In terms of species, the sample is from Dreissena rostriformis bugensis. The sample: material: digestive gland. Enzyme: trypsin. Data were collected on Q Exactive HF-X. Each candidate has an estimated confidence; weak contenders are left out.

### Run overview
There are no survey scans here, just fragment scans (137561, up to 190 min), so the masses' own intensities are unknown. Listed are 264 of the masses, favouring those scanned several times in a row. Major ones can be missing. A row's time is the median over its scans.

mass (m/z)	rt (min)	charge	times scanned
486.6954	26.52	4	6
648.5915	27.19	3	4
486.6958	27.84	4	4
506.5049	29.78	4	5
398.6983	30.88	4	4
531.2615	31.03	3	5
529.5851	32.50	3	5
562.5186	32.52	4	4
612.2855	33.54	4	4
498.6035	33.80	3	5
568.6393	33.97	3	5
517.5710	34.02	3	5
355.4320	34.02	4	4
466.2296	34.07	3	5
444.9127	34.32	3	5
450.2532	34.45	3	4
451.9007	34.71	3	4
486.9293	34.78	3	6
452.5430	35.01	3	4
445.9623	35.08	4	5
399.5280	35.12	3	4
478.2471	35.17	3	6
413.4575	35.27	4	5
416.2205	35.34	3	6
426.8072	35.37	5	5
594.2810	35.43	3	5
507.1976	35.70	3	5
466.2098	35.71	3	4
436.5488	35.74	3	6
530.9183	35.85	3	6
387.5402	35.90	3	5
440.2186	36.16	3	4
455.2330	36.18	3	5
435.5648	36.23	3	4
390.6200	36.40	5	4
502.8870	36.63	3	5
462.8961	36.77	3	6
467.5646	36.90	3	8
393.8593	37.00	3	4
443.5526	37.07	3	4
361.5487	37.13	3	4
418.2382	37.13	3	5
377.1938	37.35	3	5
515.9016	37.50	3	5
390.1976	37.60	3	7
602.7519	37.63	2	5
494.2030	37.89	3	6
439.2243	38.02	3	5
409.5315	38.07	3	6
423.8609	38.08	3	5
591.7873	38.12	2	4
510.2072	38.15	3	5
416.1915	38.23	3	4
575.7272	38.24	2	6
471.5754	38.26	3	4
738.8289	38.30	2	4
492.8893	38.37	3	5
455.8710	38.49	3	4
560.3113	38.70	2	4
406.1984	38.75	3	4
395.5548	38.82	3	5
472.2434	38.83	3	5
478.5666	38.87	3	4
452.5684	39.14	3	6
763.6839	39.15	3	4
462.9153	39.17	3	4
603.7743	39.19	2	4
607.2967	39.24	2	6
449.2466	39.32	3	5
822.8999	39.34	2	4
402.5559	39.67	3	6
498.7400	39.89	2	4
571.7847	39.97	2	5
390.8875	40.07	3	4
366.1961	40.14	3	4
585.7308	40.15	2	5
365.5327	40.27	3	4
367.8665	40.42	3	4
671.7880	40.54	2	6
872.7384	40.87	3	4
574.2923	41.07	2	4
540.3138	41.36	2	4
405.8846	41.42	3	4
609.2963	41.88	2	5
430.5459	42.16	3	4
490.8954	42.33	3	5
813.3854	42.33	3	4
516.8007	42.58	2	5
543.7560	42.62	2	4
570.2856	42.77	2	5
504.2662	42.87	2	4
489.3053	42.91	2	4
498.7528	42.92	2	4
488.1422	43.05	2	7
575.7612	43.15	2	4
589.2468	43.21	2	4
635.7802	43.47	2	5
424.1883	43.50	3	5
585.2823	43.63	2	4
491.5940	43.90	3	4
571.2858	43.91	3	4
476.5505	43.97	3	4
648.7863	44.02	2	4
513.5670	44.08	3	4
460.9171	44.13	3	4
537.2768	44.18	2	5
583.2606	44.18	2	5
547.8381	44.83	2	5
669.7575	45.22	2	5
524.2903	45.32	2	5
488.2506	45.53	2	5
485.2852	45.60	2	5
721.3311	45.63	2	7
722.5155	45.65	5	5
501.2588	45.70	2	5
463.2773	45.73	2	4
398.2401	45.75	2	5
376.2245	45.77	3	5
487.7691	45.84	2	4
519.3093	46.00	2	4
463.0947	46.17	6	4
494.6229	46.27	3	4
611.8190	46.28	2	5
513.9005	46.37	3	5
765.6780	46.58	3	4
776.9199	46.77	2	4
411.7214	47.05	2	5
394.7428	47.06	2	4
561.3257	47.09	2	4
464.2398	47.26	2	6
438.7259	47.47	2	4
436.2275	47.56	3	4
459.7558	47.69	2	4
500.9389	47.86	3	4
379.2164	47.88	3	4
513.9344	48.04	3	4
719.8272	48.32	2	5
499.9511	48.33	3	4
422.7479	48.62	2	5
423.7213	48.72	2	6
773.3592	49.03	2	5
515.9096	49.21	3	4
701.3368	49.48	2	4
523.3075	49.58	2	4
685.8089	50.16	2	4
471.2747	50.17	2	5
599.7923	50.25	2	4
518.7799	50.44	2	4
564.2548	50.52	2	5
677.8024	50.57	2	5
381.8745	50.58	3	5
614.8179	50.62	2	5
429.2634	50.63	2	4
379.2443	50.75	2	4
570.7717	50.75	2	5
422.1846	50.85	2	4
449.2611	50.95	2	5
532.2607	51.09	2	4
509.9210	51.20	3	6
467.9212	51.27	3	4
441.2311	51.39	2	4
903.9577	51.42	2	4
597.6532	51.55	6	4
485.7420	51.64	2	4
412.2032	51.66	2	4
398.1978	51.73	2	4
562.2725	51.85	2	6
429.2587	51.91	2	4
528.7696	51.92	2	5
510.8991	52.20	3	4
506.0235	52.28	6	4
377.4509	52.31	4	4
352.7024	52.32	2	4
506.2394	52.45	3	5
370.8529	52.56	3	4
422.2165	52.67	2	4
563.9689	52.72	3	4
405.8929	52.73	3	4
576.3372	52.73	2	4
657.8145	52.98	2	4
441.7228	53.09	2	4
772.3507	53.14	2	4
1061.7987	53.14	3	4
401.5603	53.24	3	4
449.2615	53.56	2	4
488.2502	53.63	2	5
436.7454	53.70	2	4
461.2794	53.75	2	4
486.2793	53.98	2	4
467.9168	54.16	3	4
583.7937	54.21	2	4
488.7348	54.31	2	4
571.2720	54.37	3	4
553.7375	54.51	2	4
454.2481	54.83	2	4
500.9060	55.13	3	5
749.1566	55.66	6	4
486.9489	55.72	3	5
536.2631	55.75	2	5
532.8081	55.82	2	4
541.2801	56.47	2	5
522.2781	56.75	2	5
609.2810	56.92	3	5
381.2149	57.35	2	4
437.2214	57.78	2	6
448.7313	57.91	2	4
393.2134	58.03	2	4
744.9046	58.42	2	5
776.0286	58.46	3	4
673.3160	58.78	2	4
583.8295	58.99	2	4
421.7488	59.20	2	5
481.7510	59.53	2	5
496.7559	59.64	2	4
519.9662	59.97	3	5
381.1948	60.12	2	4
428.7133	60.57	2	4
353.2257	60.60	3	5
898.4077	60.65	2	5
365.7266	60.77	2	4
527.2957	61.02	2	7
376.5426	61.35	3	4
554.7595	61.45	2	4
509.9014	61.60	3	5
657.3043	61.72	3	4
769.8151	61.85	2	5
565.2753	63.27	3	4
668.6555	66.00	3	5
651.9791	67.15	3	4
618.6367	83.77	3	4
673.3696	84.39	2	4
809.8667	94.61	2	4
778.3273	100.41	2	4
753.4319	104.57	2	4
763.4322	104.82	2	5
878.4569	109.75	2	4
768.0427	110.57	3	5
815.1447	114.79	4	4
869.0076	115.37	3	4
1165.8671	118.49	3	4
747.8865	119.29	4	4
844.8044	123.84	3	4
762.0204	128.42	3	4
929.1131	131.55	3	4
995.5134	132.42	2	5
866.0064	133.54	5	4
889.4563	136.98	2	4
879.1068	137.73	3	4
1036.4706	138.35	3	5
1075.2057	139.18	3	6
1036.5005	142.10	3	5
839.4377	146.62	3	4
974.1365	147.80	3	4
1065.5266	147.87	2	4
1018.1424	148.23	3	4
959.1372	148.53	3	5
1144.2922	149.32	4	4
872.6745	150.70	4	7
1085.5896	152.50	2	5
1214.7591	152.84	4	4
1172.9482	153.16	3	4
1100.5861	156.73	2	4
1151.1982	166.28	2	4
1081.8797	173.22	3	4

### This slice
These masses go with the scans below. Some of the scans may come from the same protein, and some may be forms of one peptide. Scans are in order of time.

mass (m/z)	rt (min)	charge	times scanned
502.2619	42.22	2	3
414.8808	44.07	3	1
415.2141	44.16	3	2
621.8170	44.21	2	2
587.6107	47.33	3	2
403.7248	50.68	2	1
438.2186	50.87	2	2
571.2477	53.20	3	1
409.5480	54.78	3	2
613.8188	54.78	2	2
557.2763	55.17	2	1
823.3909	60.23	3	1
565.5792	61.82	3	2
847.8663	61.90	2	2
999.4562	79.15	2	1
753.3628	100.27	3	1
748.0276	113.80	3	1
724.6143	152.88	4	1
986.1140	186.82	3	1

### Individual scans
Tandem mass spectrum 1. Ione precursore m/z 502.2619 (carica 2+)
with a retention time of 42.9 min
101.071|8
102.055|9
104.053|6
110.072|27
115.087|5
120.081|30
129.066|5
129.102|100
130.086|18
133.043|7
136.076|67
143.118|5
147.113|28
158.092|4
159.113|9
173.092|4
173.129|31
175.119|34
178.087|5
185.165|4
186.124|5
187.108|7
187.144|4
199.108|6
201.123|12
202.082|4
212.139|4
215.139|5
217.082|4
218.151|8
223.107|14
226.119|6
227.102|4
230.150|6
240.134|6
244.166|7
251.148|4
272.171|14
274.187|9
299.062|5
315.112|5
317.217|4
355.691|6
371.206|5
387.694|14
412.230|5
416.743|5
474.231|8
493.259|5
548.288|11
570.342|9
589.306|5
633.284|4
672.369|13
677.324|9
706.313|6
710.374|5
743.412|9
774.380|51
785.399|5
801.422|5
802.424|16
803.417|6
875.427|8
Suggested sequence: KTPEEMLR [85%]
Source protein: Charged multivesicular body protein 2a (DPMN_034033, A0A9D4RLJ9, Dreissena polymorpha)
What each peak is: [(175.119, "y1+"), (548.288, "y4+"), (677.324, "y5+"), (774.380, "y6+"), (387.694, "y6++"), (875.427, "y7+"), (230.150, "b2+"), (158.092, "y1-NH3+"), (212.139, "b2-H2O+"), (493.259, "parent-H2O++"), (102.055, "immonium E"), (104.053, "immonium M")]

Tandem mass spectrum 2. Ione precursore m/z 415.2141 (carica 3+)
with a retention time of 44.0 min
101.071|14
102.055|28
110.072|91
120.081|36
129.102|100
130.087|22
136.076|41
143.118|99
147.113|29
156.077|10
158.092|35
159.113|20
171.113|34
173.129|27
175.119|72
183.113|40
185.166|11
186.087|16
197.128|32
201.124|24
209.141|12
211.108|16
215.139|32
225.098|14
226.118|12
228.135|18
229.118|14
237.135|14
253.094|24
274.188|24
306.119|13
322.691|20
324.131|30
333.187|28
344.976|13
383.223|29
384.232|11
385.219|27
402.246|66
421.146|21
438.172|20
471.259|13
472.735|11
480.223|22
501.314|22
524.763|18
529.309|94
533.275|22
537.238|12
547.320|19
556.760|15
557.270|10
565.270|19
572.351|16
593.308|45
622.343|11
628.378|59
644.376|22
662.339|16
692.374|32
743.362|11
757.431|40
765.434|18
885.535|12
Suggested sequence: LNADHVIM(ox)GTR with an M+1 precursor [99%]
Source protein: UspA domain-containing protein (DPMN_121496, A0A9D4GTN8, Dreissena polymorpha)
What each peak is: [(175.119, "y1+"), (333.187, "y3+"), (480.223, "y4+"), (593.308, "y5+"), (692.374, "y6+"), (472.735, "y8++"), (565.270, "y10++"), (228.135, "b2+"), (158.092, "y1-NH3+"), (529.309, "y5-CH4SO+"), (628.378, "y6-CH4SO+"), (765.434, "y7-CH4SO+"), (533.275, "y10-CH4SO++"), (556.760, "y10-NH3++"), (211.108, "b2-NH3+"), (324.131, "internal ADH"), (438.172, "internal NADH"), (110.072, "immonium H")]

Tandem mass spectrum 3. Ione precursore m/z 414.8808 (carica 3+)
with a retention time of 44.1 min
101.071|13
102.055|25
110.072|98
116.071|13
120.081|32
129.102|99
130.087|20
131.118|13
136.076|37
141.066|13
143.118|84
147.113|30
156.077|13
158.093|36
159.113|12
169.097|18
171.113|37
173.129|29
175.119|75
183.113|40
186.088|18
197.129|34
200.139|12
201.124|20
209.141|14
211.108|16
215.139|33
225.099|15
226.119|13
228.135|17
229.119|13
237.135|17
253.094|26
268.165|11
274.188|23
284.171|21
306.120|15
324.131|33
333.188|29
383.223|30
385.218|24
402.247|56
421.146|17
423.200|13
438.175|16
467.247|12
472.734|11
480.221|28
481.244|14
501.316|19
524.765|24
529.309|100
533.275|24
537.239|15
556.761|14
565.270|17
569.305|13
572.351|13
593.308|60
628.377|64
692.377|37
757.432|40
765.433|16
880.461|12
Suggested sequence: LNADHVIM(ox)GTR [99%]
Source protein: UspA domain-containing protein (DPMN_121496, A0A9D4GTN8, Dreissena polymorpha)
What each peak is: [(175.119, "y1+"), (333.188, "y3+"), (480.221, "y4+"), (593.308, "y5+"), (692.377, "y6+"), (472.734, "y8++"), (565.270, "y10++"), (228.135, "b2+"), (158.093, "y1-NH3+"), (529.309, "y5-CH4SO+"), (628.377, "y6-CH4SO+"), (765.433, "y7-CH4SO+"), (880.461, "y8-CH4SO+"), (533.275, "y10-CH4SO++"), (556.761, "y10-NH3++"), (211.108, "b2-NH3+"), (200.139, "a2+"), (324.131, "internal ADH"), (423.200, "internal ADHV"), (438.175, "internal NADH"), (110.072, "immonium H")]

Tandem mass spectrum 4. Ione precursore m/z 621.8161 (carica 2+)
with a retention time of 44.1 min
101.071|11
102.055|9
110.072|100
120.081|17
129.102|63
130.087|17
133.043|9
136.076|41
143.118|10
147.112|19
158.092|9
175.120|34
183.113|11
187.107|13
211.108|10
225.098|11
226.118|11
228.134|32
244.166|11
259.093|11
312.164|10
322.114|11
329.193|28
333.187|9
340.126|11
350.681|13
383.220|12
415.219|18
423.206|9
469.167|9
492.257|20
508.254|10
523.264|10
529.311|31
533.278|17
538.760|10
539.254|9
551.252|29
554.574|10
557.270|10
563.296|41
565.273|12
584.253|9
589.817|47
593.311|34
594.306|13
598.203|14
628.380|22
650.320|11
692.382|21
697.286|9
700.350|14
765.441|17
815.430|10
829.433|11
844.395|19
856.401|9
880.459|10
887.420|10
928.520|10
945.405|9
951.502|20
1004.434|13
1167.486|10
The same neutral mass as scan 3, at another charge and at about the same time. Shared peaks include scan 3's b2+, y1+, y3+, y5+, y6+ and y10++.
Suggested sequence: LNADHVIM(ox)GTR [99%]
Source protein: UspA domain-containing protein (DPMN_121496, A0A9D4GTN8, Dreissena polymorpha)
What each peak is: [(175.120, "y1+"), (333.187, "y3+"), (593.311, "y5+"), (692.382, "y6+"), (829.433, "y7+"), (415.219, "y7++"), (508.254, "y9++"), (565.273, "y10++"), (228.134, "b2+"), (551.252, "b5+"), (650.320, "b6+"), (158.092, "y1-NH3+"), (529.311, "y5-CH4SO+"), (628.380, "y6-CH4SO+"), (383.220, "y7-CH4SO++"), (880.459, "y8-CH4SO+"), (951.502, "y9-CH4SO+"), (533.278, "y10-CH4SO++"), (211.108, "b2-NH3+"), (523.264, "a5+"), (589.817, "parent-CH4SO++"), (110.072, "immonium H")]
Likely interfering peptide: DSHEEVYC(cam)GSHAYPGR [z=3] - y3+ 329.193, b3+ 340.126, b4+ 469.167, y4+ 492.257, y5+ 563.296, y6+ 700.350, y9+ 1004.434

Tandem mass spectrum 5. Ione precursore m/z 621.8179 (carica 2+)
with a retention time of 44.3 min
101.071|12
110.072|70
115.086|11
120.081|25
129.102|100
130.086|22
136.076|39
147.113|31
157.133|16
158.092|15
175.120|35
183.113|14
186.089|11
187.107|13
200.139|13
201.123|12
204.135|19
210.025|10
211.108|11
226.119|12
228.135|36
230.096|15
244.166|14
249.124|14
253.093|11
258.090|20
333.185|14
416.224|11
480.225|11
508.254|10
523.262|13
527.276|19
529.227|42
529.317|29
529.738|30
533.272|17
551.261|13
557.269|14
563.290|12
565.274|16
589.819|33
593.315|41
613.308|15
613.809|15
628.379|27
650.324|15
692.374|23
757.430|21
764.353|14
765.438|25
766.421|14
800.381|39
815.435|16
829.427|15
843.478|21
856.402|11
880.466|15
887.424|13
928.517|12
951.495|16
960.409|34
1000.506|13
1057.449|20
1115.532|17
Same neutral mass as scan 3, at another charge and at about the same time. Recurring here: that scan's b2+, y1+, y3+, y4+, y5+, y6+ and y10++.
Suggested sequence: LNADHVIM(ox)GTR [99%]
Source protein: UspA domain-containing protein (DPMN_121496, A0A9D4GTN8, Dreissena polymorpha)
What each peak is: [(175.120, "y1+"), (333.185, "y3+"), (480.225, "y4+"), (593.315, "y5+"), (692.374, "y6+"), (829.427, "y7+"), (508.254, "y9++"), (565.274, "y10++"), (228.135, "b2+"), (551.261, "b5+"), (650.324, "b6+"), (158.092, "y1-NH3+"), (416.224, "y4-CH4SO+"), (628.379, "y6-CH4SO+"), (765.438, "y7-CH4SO+"), (880.466, "y8-CH4SO+"), (951.495, "y9-CH4SO+"), (533.272, "y10-CH4SO++"), (211.108, "b2-NH3+"), (200.139, "a2+"), (523.262, "a5+"), (589.819, "parent-CH4SO++"), (613.308, "parent-NH3++"), (110.072, "immonium H"), (613.809, "parent-NH3++ M+1")]

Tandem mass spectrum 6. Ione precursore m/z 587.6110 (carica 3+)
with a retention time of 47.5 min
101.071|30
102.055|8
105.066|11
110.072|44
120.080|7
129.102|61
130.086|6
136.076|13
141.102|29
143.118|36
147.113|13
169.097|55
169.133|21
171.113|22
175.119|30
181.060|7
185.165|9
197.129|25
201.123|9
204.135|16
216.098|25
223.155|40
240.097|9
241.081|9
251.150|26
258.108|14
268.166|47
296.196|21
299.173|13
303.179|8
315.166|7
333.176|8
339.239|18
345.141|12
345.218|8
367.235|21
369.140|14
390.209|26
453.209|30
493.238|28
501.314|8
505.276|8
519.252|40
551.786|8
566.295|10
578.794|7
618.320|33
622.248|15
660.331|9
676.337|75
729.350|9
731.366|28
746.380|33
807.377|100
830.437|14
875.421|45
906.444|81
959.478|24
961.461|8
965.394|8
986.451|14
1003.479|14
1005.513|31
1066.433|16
Suggested sequence: unidentified

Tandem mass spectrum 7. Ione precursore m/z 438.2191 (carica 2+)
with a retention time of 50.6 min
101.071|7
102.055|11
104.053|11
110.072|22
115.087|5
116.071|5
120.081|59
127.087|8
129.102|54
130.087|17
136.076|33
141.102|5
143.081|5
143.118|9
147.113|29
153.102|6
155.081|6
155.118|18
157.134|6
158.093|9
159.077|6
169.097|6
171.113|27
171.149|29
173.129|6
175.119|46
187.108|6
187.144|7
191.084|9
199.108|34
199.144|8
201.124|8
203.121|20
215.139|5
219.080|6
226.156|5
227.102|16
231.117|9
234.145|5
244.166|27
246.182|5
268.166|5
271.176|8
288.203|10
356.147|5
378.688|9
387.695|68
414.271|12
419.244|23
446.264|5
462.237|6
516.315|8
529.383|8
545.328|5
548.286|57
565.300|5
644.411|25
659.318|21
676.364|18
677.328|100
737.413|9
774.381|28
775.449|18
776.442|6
Relative to scan 1, the neutral mass is about 128.09 Da lighter. Recurring here: that scan's y1+, y4+, y5+, y6+ and y6++.
Suggested sequence: TPEEMLR [99%]
Source protein: Charged multivesicular body protein 2a (DPMN_034033, A0A9D4RLJ9, Dreissena polymorpha)
What each peak is: [(175.119, "y1+"), (288.203, "y2+"), (419.244, "y3+"), (548.286, "y4+"), (677.328, "y5+"), (774.381, "y6+"), (387.695, "y6++"), (199.108, "b2+"), (158.093, "y1-NH3+"), (271.176, "y2-NH3+"), (659.318, "y5-H2O+"), (378.688, "y6-H2O++"), (171.113, "a2+"), (227.102, "internal PE"), (356.147, "internal PEE"), (102.055, "immonium E"), (104.053, "immonium M")]

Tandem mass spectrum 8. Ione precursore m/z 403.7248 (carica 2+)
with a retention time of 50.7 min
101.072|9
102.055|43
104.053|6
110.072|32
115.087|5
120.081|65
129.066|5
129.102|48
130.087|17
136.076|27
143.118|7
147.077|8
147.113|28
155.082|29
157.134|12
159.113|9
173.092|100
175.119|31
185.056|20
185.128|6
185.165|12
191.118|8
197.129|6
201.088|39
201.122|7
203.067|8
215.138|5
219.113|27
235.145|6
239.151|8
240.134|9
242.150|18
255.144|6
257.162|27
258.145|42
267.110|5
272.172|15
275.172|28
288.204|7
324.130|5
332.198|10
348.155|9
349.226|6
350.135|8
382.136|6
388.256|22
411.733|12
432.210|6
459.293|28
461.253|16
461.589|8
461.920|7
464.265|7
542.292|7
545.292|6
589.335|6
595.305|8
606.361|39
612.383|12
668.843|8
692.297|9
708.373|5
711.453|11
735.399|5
Suggested sequence: AFEALQK [55%]; alternatively EFAALQK [40%]
Another sequence also explains some of the peaks.
Source protein: Uncharacterized protein (DPMN_154548, A0A9D4FLA7, Dreissena polymorpha), if the peptide is right
What each peak is for the leading candidate: [(147.113, "y1+"), (275.172, "y2+"), (388.256, "y3+"), (459.293, "y4+"), (735.399, "y6+"), (219.113, "b2+"), (348.155, "b3+"), (129.102, "y1-H2O+"), (130.087, "y1-NH3+"), (257.162, "y2-H2O+"), (258.145, "y2-NH3+"), (191.118, "a2+"), (101.072, "immonium Q"), (102.055, "immonium E"), (120.081, "immonium F")]

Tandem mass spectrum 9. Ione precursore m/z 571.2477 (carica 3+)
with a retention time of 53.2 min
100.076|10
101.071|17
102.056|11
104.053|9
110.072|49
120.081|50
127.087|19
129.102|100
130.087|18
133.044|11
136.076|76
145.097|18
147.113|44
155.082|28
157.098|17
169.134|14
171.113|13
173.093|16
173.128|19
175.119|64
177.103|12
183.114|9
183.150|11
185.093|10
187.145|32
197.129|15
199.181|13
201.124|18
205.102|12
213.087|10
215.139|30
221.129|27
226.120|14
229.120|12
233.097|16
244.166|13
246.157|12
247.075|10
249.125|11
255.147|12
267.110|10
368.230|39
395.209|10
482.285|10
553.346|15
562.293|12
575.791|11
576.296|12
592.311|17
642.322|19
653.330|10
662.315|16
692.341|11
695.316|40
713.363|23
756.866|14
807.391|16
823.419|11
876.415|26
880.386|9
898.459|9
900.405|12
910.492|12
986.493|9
Suggested sequence: ATIDDDGM(ox)YAC(cam)HVAR with an M+1 precursor [99%]
Source protein: Uncharacterized protein (DPMN_086695, A0A9D4KSC3, Dreissena polymorpha)
What each peak is: [(175.119, "y1+"), (246.157, "y2+"), (482.285, "y4+"), (642.322, "y5+"), (713.363, "y6+"), (876.415, "y7+"), (173.093, "b2+"), (155.082, "b2-H2O+"), (145.097, "a2+"), (104.053, "immonium M"), (110.072, "immonium H"), (133.044, "immonium C(cam)"), (136.076, "immonium Y")]

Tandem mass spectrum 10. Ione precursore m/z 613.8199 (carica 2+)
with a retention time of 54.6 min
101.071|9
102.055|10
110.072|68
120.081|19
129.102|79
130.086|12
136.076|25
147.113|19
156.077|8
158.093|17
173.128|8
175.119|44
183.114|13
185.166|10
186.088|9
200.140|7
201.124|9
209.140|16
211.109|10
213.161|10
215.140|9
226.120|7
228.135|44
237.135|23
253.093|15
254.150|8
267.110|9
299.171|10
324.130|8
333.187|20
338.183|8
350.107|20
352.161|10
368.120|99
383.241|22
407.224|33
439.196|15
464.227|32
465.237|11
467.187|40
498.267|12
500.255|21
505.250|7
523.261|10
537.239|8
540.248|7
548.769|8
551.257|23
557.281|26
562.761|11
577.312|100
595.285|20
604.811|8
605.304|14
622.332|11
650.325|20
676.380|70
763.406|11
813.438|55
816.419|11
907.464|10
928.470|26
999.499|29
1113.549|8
Compared with scan 4, this peptide measures about 15.99 Da lighter. Shared peaks include that scan's b2+, b5+, b6+, y1+ and y3+. Shifted by that mass, divided by the ion's charge: that scan's y5+ to 577.312, y6+ to 676.380, y7+ to 813.438, y7++ to 407.224, y9++ to 500.255.
Suggested sequence: LNADHVIMGTR [99%]
Source protein: UspA domain-containing protein (DPMN_121496, A0A9D4GTN8, Dreissena polymorpha)
What each peak is: [(175.119, "y1+"), (333.187, "y3+"), (464.227, "y4+"), (577.312, "y5+"), (676.380, "y6+"), (813.438, "y7+"), (407.224, "y7++"), (928.470, "y8+"), (999.499, "y9+"), (500.255, "y9++"), (1113.549, "y10+"), (557.281, "y10++"), (228.135, "b2+"), (299.171, "b3+"), (551.257, "b5+"), (650.325, "b6+"), (763.406, "b7+"), (158.093, "y1-NH3+"), (548.769, "y10-NH3++"), (211.109, "b2-NH3+"), (200.140, "a2+"), (523.261, "a5+"), (622.332, "a6+"), (604.811, "parent-H2O++"), (605.304, "parent-NH3++"), (185.166, "internal VI-CO"), (186.088, "internal NA"), (209.140, "internal HV-CO"), (213.161, "internal VI"), (237.135, "internal HV"), (253.093, "internal DH"), (324.130, "internal ADH"), (352.161, "internal DHV"), (110.072, "immonium H")]

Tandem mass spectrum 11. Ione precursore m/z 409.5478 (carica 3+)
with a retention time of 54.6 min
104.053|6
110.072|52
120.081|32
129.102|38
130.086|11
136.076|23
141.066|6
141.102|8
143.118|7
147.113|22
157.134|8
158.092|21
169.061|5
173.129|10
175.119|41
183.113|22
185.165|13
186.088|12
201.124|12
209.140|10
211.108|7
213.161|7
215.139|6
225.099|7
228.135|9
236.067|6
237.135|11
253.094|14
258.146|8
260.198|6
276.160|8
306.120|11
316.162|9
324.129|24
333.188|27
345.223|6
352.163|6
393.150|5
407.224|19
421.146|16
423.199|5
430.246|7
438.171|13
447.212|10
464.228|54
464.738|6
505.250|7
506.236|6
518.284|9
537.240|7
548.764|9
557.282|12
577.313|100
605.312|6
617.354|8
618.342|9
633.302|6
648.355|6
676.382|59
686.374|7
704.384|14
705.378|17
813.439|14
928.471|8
Same neutral mass as scan 10, in a different charge state and at about the same time. Shared peaks include that scan's y3+, y4+, y5+, y6+, y7+, y7++, y8+ and y10++.
Suggested sequence: LNADHVIMGTR [99%]
Source protein: UspA domain-containing protein (DPMN_121496, A0A9D4GTN8, Dreissena polymorpha)
What each peak is: [(175.119, "y1+"), (333.188, "y3+"), (464.228, "y4+"), (577.313, "y5+"), (676.382, "y6+"), (813.439, "y7+"), (407.224, "y7++"), (928.471, "y8+"), (464.738, "y8++"), (557.282, "y10++"), (228.135, "b2+"), (158.092, "y1-NH3+"), (316.162, "y3-NH3+"), (548.764, "y10-NH3++"), (211.108, "b2-NH3+"), (633.302, "b6-NH3+"), (185.165, "internal VI-CO"), (186.088, "internal NA"), (209.140, "internal HV-CO"), (213.161, "internal VI"), (225.099, "internal DH-CO"), (237.135, "internal HV"), (253.094, "internal DH"), (324.129, "internal ADH"), (352.163, "internal DHV"), (423.199, "internal ADHV"), (438.171, "internal NADH"), (104.053, "immonium M"), (110.072, "immonium H")]

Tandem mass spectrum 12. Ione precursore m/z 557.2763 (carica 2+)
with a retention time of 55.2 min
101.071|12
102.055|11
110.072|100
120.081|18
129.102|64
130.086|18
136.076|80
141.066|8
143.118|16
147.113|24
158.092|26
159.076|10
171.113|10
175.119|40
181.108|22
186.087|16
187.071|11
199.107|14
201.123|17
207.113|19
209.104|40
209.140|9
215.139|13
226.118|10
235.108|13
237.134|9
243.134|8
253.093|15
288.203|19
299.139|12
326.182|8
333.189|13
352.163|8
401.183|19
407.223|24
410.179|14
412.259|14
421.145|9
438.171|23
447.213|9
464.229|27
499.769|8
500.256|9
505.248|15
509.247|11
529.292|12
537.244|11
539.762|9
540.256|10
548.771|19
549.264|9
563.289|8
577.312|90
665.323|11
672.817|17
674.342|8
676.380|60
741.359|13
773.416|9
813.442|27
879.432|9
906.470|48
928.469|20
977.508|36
Compared with scan 11, the neutral mass is about 113.08 Da lighter. The peaks in common include scan 11's y1+, y3+, y4+, y5+, y6+, y7+, y7++ and y8+.
Suggested sequence: NADHVIMGTR [99%]
Source protein: UspA domain-containing protein (DPMN_121496, A0A9D4GTN8, Dreissena polymorpha)
What each peak is: [(175.119, "y1+"), (333.189, "y3+"), (464.229, "y4+"), (577.312, "y5+"), (676.380, "y6+"), (813.442, "y7+"), (407.223, "y7++"), (928.469, "y8+"), (500.256, "y9++"), (186.087, "b2+"), (438.171, "b4+"), (537.244, "b5+"), (421.145, "b4-NH3+"), (158.092, "a2+"), (410.179, "a4+"), (509.247, "a5+"), (352.163, "internal DHV"), (110.072, "immonium H")]

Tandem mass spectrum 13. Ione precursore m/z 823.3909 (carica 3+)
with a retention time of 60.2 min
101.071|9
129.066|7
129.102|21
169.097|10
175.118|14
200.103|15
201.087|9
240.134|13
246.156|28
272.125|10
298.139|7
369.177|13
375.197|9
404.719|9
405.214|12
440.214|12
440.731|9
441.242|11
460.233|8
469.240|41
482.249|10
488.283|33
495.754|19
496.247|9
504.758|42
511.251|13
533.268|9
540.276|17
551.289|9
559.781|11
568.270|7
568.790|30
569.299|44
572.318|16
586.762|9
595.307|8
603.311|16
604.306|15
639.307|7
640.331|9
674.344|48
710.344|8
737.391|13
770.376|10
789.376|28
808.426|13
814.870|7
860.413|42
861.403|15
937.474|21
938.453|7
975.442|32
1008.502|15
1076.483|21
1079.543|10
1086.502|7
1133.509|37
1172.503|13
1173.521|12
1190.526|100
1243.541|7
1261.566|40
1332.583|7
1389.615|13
Suggested sequence: AGPSKQPAAEAAGAAGGTDADADLEAR [99%]
Source protein: Charged multivesicular body protein 2a (DPMN_034033, A0A9D4RLJ9, Dreissena polymorpha)
What each peak is: [(175.118, "y1+"), (246.156, "y2+"), (375.197, "y3+"), (488.283, "y4+"), (603.311, "y5+"), (674.344, "y6+"), (789.376, "y7+"), (860.413, "y8+"), (975.442, "y9+"), (1076.483, "y10+"), (1133.509, "y11+"), (1190.526, "y12+"), (1261.566, "y13+"), (1332.583, "y14+"), (1389.615, "y15+"), (129.066, "b2+"), (441.242, "b5+"), (569.299, "b6+"), (737.391, "b8+"), (808.426, "b9+"), (404.719, "b9++"), (937.474, "b10+"), (469.240, "b10++"), (1008.502, "b11+"), (504.758, "b11++"), (1079.543, "b12+"), (540.276, "b12++"), (568.790, "b13++"), (604.306, "b14++"), (1172.503, "y12-H2O+"), (586.762, "y12-H2O++"), (1243.541, "y13-H2O+"), (551.289, "b6-H2O+"), (460.233, "b10-H2O++"), (495.754, "b11-H2O++"), (496.247, "b11-NH3++"), (559.781, "b13-H2O++"), (595.307, "b14-H2O++"), (101.071, "a2+"), (169.097, "internal PA"), (200.103, "internal AAG"), (201.087, "internal AE"), (240.134, "internal PAA"), (272.125, "internal AAE"), (369.177, "internal PAAE"), (440.214, "internal PAAEA"), (511.251, "internal PAAEAA")]

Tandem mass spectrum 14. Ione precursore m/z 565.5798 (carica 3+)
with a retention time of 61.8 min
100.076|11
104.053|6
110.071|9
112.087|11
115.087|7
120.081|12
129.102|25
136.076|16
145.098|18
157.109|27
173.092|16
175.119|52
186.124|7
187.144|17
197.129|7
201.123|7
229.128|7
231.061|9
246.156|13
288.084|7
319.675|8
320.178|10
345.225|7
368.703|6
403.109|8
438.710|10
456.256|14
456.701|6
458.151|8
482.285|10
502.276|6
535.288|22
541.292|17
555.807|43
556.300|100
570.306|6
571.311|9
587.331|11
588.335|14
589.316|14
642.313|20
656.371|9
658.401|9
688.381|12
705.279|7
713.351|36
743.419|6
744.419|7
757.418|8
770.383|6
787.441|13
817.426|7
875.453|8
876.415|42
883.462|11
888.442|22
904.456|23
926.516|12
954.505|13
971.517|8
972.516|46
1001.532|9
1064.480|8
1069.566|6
Suggested sequence: ATIDDDGMYAC(cam)HVAR [99%]
Source protein: Uncharacterized protein (DPMN_086695, A0A9D4KSC3, Dreissena polymorpha)
What each peak is: [(175.119, "y1+"), (246.156, "y2+"), (345.225, "y3+"), (482.285, "y4+"), (642.313, "y5+"), (713.351, "y6+"), (876.415, "y7+"), (438.710, "y7++"), (1064.480, "y9+"), (705.279, "y12++"), (173.092, "b2+"), (157.109, "y1-H2O+"), (229.128, "y2-NH3+"), (145.098, "a2+"), (288.084, "internal DDG"), (403.109, "internal DDDG"), (104.053, "immonium M"), (110.071, "immonium H"), (112.087, "immonium R-NH3"), (136.076, "immonium Y")]

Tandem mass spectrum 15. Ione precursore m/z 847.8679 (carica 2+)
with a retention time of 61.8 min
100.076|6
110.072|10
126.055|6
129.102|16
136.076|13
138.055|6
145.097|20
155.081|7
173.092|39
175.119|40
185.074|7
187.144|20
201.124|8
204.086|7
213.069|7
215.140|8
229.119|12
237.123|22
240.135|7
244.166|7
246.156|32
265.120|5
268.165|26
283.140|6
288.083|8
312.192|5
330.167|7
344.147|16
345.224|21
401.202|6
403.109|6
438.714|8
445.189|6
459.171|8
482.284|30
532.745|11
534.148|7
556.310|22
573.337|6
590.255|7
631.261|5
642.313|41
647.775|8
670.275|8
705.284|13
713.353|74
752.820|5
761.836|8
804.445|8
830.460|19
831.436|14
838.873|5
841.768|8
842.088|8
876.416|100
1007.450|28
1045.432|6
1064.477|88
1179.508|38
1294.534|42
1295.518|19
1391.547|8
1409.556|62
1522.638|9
The same neutral mass as scan 14, at another charge and at about the same time. The peaks in common include scan 14's y3+, y4+, y5+, y6+, y7+, y7++, y9+ and y12++.
Suggested sequence: ATIDDDGMYAC(cam)HVAR [99%]
Source protein: Uncharacterized protein (DPMN_086695, A0A9D4KSC3, Dreissena polymorpha)
What each peak is: [(175.119, "y1+"), (246.156, "y2+"), (345.224, "y3+"), (482.284, "y4+"), (642.313, "y5+"), (713.353, "y6+"), (876.416, "y7+"), (438.714, "y7++"), (1007.450, "y8+"), (1064.477, "y9+"), (532.745, "y9++"), (1179.508, "y10+"), (590.255, "y10++"), (1294.534, "y11+"), (647.775, "y11++"), (1409.556, "y12+"), (705.284, "y12++"), (1522.638, "y13+"), (761.836, "y13++"), (173.092, "b2+"), (401.202, "b4+"), (631.261, "b6+"), (1391.547, "y12-H2O+"), (752.820, "y13-H2O++"), (155.081, "b2-H2O+"), (268.165, "b3-H2O+"), (670.275, "b7-H2O+"), (145.097, "a2+"), (838.873, "parent-H2O++"), (187.144, "internal TI-CO"), (201.124, "internal ID-CO"), (215.140, "internal TI"), (229.119, "internal ID"), (288.083, "internal DDG"), (330.167, "internal TID"), (344.147, "internal IDD"), (403.109, "internal DDDG"), (459.171, "internal IDDD"), (110.072, "immonium H"), (136.076, "immonium Y")]

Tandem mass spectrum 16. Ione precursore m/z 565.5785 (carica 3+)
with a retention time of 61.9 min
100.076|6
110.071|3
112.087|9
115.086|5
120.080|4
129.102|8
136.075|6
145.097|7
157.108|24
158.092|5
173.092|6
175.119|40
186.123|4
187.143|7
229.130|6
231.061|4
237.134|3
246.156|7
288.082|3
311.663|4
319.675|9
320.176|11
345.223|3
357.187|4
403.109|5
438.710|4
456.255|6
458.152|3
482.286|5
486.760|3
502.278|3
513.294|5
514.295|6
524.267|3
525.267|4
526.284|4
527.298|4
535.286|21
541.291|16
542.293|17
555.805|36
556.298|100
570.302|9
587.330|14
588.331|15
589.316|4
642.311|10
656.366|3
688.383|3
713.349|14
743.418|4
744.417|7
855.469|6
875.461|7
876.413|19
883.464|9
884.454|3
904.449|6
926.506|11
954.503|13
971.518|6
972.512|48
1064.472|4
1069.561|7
Same precursor as scan 14 and at about the same time. Shared peaks include scan 14's y2+, y3+, y4+, y5+, y6+, y7+, y7++ and y9+.
Suggested sequence: ATIDDDGMYAC(cam)HVAR [99%]
Source protein: Uncharacterized protein (DPMN_086695, A0A9D4KSC3, Dreissena polymorpha)
What each peak is: [(175.119, "y1+"), (246.156, "y2+"), (345.223, "y3+"), (482.286, "y4+"), (642.311, "y5+"), (713.349, "y6+"), (876.413, "y7+"), (438.710, "y7++"), (1064.472, "y9+"), (173.092, "b2+"), (157.108, "y1-H2O+"), (158.092, "y1-NH3+"), (229.130, "y2-NH3+"), (145.097, "a2+"), (288.082, "internal DDG"), (403.109, "internal DDDG"), (110.071, "immonium H"), (112.087, "immonium R-NH3"), (136.075, "immonium Y")]

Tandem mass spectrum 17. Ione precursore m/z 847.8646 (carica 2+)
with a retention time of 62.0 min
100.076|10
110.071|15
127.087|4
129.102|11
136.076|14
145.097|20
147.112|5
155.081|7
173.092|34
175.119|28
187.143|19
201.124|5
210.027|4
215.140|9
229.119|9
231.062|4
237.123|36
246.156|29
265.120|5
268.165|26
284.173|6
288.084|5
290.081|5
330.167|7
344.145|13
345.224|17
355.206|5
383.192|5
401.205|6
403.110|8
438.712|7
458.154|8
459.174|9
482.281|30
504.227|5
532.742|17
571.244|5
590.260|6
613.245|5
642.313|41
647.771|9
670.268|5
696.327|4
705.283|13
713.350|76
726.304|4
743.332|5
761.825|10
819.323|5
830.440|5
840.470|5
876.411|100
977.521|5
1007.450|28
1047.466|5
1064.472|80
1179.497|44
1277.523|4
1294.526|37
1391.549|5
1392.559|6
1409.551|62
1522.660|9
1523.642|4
The same neutral mass as scan 16, at another charge and at about the same time. The peaks in common include that scan's y2+, y3+, y4+, y5+, y6+, y7+, y7++ and y9+.
Suggested sequence: ATIDDDGMYAC(cam)HVAR [99%]
Source protein: Uncharacterized protein (DPMN_086695, A0A9D4KSC3, Dreissena polymorpha)
What each peak is: [(175.119, "y1+"), (246.156, "y2+"), (345.224, "y3+"), (482.281, "y4+"), (642.313, "y5+"), (713.350, "y6+"), (876.411, "y7+"), (438.712, "y7++"), (1007.450, "y8+"), (504.227, "y8++"), (1064.472, "y9+"), (532.742, "y9++"), (1179.497, "y10+"), (590.260, "y10++"), (1294.526, "y11+"), (647.771, "y11++"), (1409.551, "y12+"), (705.283, "y12++"), (1522.660, "y13+"), (761.825, "y13++"), (173.092, "b2+"), (401.205, "b4+"), (819.323, "b8+"), (696.327, "y6-NH3+"), (1047.466, "y9-NH3+"), (1277.523, "y11-NH3+"), (1391.549, "y12-H2O+"), (155.081, "b2-H2O+"), (268.165, "b3-H2O+"), (383.192, "b4-H2O+"), (613.245, "b6-H2O+"), (670.268, "b7-H2O+"), (145.097, "a2+"), (187.143, "internal TI-CO"), (201.124, "internal ID-CO"), (215.140, "internal TI"), (229.119, "internal ID"), (231.062, "internal DD"), (288.084, "internal DDG"), (330.167, "internal TID"), (344.145, "internal IDD"), (403.110, "internal DDDG"), (459.174, "internal IDDD"), (110.071, "immonium H"), (136.076, "immonium Y"), (1392.559, "y12-H2O+ M+1")]

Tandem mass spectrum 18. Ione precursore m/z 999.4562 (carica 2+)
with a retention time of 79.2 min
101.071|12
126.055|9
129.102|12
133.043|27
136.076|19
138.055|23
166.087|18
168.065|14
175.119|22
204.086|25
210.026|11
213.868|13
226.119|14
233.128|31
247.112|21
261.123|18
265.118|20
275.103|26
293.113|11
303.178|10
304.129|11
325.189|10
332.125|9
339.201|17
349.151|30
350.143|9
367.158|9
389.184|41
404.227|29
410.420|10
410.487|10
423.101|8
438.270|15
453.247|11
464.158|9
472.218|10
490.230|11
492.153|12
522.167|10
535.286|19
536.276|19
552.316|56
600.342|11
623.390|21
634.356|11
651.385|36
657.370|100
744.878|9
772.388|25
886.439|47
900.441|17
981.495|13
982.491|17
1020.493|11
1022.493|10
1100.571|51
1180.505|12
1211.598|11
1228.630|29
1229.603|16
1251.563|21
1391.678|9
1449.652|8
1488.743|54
Suggested sequence: EYGC(cam)PYQTLNDGPVTQR [99%]
Source protein: Uncharacterized protein (DPMN_090704, A0A9D4KZ84, Dreissena polymorpha)
What each peak is: [(175.119, "y1+"), (303.178, "y2+"), (404.227, "y3+"), (600.342, "y5+"), (657.370, "y6+"), (772.388, "y7+"), (886.439, "y8+"), (1100.571, "y10+"), (1228.630, "y11+"), (1488.743, "y13+"), (744.878, "y13++"), (293.113, "b2+"), (982.491, "y9-NH3+"), (1211.598, "y11-NH3+"), (275.103, "b2-H2O+"), (332.125, "b3-H2O+"), (492.153, "b4-H2O+"), (265.118, "a2+"), (233.128, "internal PY-CO"), (261.123, "internal PY"), (389.184, "internal PYQ"), (490.230, "internal PYQT"), (101.071, "immonium Q"), (133.043, "immonium C(cam)"), (136.076, "immonium Y")]

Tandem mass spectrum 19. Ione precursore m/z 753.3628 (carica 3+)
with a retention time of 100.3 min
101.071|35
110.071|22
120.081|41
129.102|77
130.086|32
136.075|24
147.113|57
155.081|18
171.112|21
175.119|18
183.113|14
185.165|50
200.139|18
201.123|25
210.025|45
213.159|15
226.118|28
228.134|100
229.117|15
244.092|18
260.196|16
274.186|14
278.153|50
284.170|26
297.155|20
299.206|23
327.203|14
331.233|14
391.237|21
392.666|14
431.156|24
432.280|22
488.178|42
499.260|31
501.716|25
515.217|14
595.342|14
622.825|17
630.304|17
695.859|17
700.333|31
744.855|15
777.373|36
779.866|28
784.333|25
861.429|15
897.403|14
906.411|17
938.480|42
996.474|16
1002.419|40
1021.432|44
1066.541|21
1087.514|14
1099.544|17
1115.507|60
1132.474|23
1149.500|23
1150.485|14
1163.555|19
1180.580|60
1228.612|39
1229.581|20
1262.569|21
Suggested sequence: LVGPM(ox)ADPQALQDEFMSQHK [90%]
Source protein: UspA domain-containing protein (DPMN_121496, A0A9D4GTN8, Dreissena polymorpha)
What each peak is: [(147.113, "y1+"), (284.170, "y2+"), (499.260, "y4+"), (630.304, "y5+"), (777.373, "y6+"), (906.411, "y7+"), (1021.432, "y8+"), (1149.500, "y9+"), (1262.569, "y10+"), (779.866, "y13++"), (213.159, "b2+"), (700.333, "b7+"), (996.474, "b10+"), (129.102, "y1-H2O+"), (130.086, "y1-NH3+"), (1132.474, "y9-NH3+"), (185.165, "a2+"), (297.155, "internal PQA"), (431.156, "internal PM(ox)AD"), (101.071, "immonium Q"), (110.071, "immonium H"), (120.081, "immonium F")]
Likely interfering peptide: GGLVNQDDLYTALK [z=2] - b3+ 228.134, y2+ 260.196, b4+ 327.203, y3+ 331.233, y4+ 432.280, y5+ 595.342, y8+ 938.480, y9+ 1066.541, y10+ 1180.580

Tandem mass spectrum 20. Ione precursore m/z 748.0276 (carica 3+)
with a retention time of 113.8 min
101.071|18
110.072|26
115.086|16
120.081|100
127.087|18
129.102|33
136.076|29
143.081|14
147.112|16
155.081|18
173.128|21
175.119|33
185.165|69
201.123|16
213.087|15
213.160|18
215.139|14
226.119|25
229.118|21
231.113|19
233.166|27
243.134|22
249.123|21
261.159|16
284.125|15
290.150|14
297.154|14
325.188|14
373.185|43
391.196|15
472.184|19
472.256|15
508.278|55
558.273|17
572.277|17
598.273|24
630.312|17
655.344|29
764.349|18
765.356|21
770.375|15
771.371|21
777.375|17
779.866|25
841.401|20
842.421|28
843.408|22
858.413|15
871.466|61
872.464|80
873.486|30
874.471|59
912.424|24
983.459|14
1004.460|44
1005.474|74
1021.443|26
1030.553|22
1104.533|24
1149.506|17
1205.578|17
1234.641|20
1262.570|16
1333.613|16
Relative to scan 19, this peptide measures about 16.01 Da lighter. Recurring here: that scan's b2+, y1+, y5+, y6+, y8+, y9+, y10+ and y13++.
Suggested sequence: LVGPMADPQALQDEFMSQHK [90%]
Source protein: UspA domain-containing protein (DPMN_121496, A0A9D4GTN8, Dreissena polymorpha)
What each peak is: [(147.112, "y1+"), (630.312, "y5+"), (777.375, "y6+"), (1021.443, "y8+"), (1149.506, "y9+"), (1262.570, "y10+"), (1333.613, "y11+"), (779.866, "y13++"), (213.160, "b2+"), (129.102, "y1-H2O+"), (771.371, "y13-NH3++"), (185.165, "a2+"), (284.125, "internal ADP"), (297.154, "internal PQA"), (101.071, "immonium Q"), (110.072, "immonium H"), (120.081, "immonium F")]

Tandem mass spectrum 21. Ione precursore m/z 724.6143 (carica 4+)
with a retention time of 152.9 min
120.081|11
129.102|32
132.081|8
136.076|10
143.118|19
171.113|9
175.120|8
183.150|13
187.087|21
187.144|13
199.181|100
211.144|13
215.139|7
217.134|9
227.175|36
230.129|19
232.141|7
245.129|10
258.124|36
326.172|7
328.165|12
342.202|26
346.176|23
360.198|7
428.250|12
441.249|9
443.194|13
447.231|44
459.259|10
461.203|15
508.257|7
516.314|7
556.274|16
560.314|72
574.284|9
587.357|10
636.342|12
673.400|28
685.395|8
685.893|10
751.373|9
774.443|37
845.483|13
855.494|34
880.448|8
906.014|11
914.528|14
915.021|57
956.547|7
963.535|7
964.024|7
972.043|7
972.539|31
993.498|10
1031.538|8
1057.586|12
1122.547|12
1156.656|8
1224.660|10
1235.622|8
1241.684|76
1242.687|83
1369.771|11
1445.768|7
Suggested sequence: unknown
Several fragments fit a peptide of similar m/z: IIDPFTLKPLDAATILSNAR [z=3] - y1+ 175.120, b2+ 227.175, b3+ 342.202, y3+ 360.198, y4+ 447.231, y5+ 560.314, y6+ 673.400, y7+ 774.443, y8+ 845.483, y12+ 1241.684, y13+ 1369.771

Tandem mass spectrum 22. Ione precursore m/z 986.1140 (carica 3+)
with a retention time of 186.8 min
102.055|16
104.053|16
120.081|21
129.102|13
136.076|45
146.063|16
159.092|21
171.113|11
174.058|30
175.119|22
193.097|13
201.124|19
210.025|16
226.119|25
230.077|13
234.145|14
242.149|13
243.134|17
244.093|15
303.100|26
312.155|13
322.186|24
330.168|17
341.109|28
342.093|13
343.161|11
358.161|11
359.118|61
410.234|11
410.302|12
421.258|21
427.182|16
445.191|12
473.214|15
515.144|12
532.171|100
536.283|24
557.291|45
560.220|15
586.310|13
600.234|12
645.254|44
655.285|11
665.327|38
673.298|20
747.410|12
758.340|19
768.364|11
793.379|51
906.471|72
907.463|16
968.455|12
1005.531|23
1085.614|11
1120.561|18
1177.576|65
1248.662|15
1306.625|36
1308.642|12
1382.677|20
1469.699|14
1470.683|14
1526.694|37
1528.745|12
Suggested sequence: (ac)-MENDILDSLEDIGYEGDVLQEDVFR [99%]
Source protein: Uncharacterized protein (DPMN_090704, A0A9D4KZ84, Dreissena polymorpha)
What each peak is: [(175.119, "y1+"), (322.186, "y2+"), (421.258, "y3+"), (536.283, "y4+"), (665.327, "y5+"), (793.379, "y6+"), (906.471, "y7+"), (1005.531, "y8+"), (1120.561, "y9+"), (1177.576, "y10+"), (1306.625, "y11+"), (1469.699, "y12+"), (1526.694, "y13+"), (174.058, "b1+"), (303.100, "b2+"), (532.171, "b4+"), (645.254, "b5+"), (758.340, "b6+"), (515.144, "b4-NH3+"), (146.063, "a1+"), (171.113, "internal IG"), (201.124, "internal SL"), (230.077, "internal ND"), (242.149, "internal LQ"), (243.134, "internal LE"), (244.093, "internal EN"), (312.155, "internal SLE-H2O"), (330.168, "internal SLE"), (341.109, "internal END-H2O"), (343.161, "internal NDI"), (358.161, "internal LED"), (359.118, "internal END"), (445.191, "internal DSLE"), (102.055, "immonium E"), (104.053, "immonium M"), (120.081, "immonium F"), (136.076, "immonium Y")]

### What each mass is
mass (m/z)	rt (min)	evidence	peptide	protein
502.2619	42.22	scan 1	KTPEEMLR	Charged multivesicular body protein 2a (A0A9D4RLJ9)
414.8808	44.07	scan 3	LNADHVIM(ox)GTR	UspA domain-containing protein (A0A9D4GTN8)
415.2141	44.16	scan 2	LNADHVIM(ox)GTR with an M+1 precursor	UspA domain-containing protein (A0A9D4GTN8)
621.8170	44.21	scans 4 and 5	LNADHVIM(ox)GTR	UspA domain-containing protein (A0A9D4GTN8)
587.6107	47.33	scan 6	unknown	-
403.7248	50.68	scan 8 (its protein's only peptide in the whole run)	AFEALQK (uncertain)	Uncharacterized protein (A0A9D4FLA7), if the peptide is right (rests on one peptide)
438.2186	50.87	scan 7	TPEEMLR	Charged multivesicular body protein 2a (A0A9D4RLJ9)
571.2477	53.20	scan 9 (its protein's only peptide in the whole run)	ATIDDDGM(ox)YAC(cam)HVAR with an M+1 precursor	Uncharacterized protein (A0A9D4KSC3) (rests on one peptide)
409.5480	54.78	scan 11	LNADHVIMGTR	UspA domain-containing protein (A0A9D4GTN8)
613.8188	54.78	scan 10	LNADHVIMGTR	UspA domain-containing protein (A0A9D4GTN8)
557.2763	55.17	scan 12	NADHVIMGTR	UspA domain-containing protein (A0A9D4GTN8)
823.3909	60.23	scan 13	AGPSKQPAAEAAGAAGGTDADADLEAR	Charged multivesicular body protein 2a (A0A9D4RLJ9)
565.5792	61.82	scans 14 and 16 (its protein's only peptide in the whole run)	ATIDDDGMYAC(cam)HVAR	Uncharacterized protein (A0A9D4KSC3) (rests on one peptide)
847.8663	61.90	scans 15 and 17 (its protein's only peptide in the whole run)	ATIDDDGMYAC(cam)HVAR	Uncharacterized protein (A0A9D4KSC3) (rests on one peptide)
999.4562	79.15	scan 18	EYGC(cam)PYQTLNDGPVTQR	Uncharacterized protein (A0A9D4KZ84)
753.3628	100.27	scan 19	LVGPM(ox)ADPQALQDEFMSQHK	UspA domain-containing protein (A0A9D4GTN8)
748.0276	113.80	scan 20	LVGPMADPQALQDEFMSQHK	UspA domain-containing protein (A0A9D4GTN8)
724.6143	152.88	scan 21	unknown	-
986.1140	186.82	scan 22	(ac)-MENDILDSLEDIGYEGDVLQEDVFR	Uncharacterized protein (A0A9D4KZ84)

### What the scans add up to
- Scans 1, 7 and 13: 3 peptides of Charged multivesicular body protein 2a (DPMN_034033, A0A9D4RLJ9, Dreissena polymorpha). These scans cover residues 11-18 and 194-220 of its 279 residues.
- Scans 2, 3, 4, 5, 10, 11, 12, 19 and 20: 3 peptides of UspA domain-containing protein (DPMN_121496, A0A9D4GTN8, Dreissena polymorpha). These scans cover residues 3-22 and 63-73 of its 107 residues.
- Scans 18 and 22: 2 peptides of Uncharacterized protein (DPMN_090704, A0A9D4KZ84, Dreissena polymorpha). These scans cover residues 1-25 and 80-96 of its 190 residues.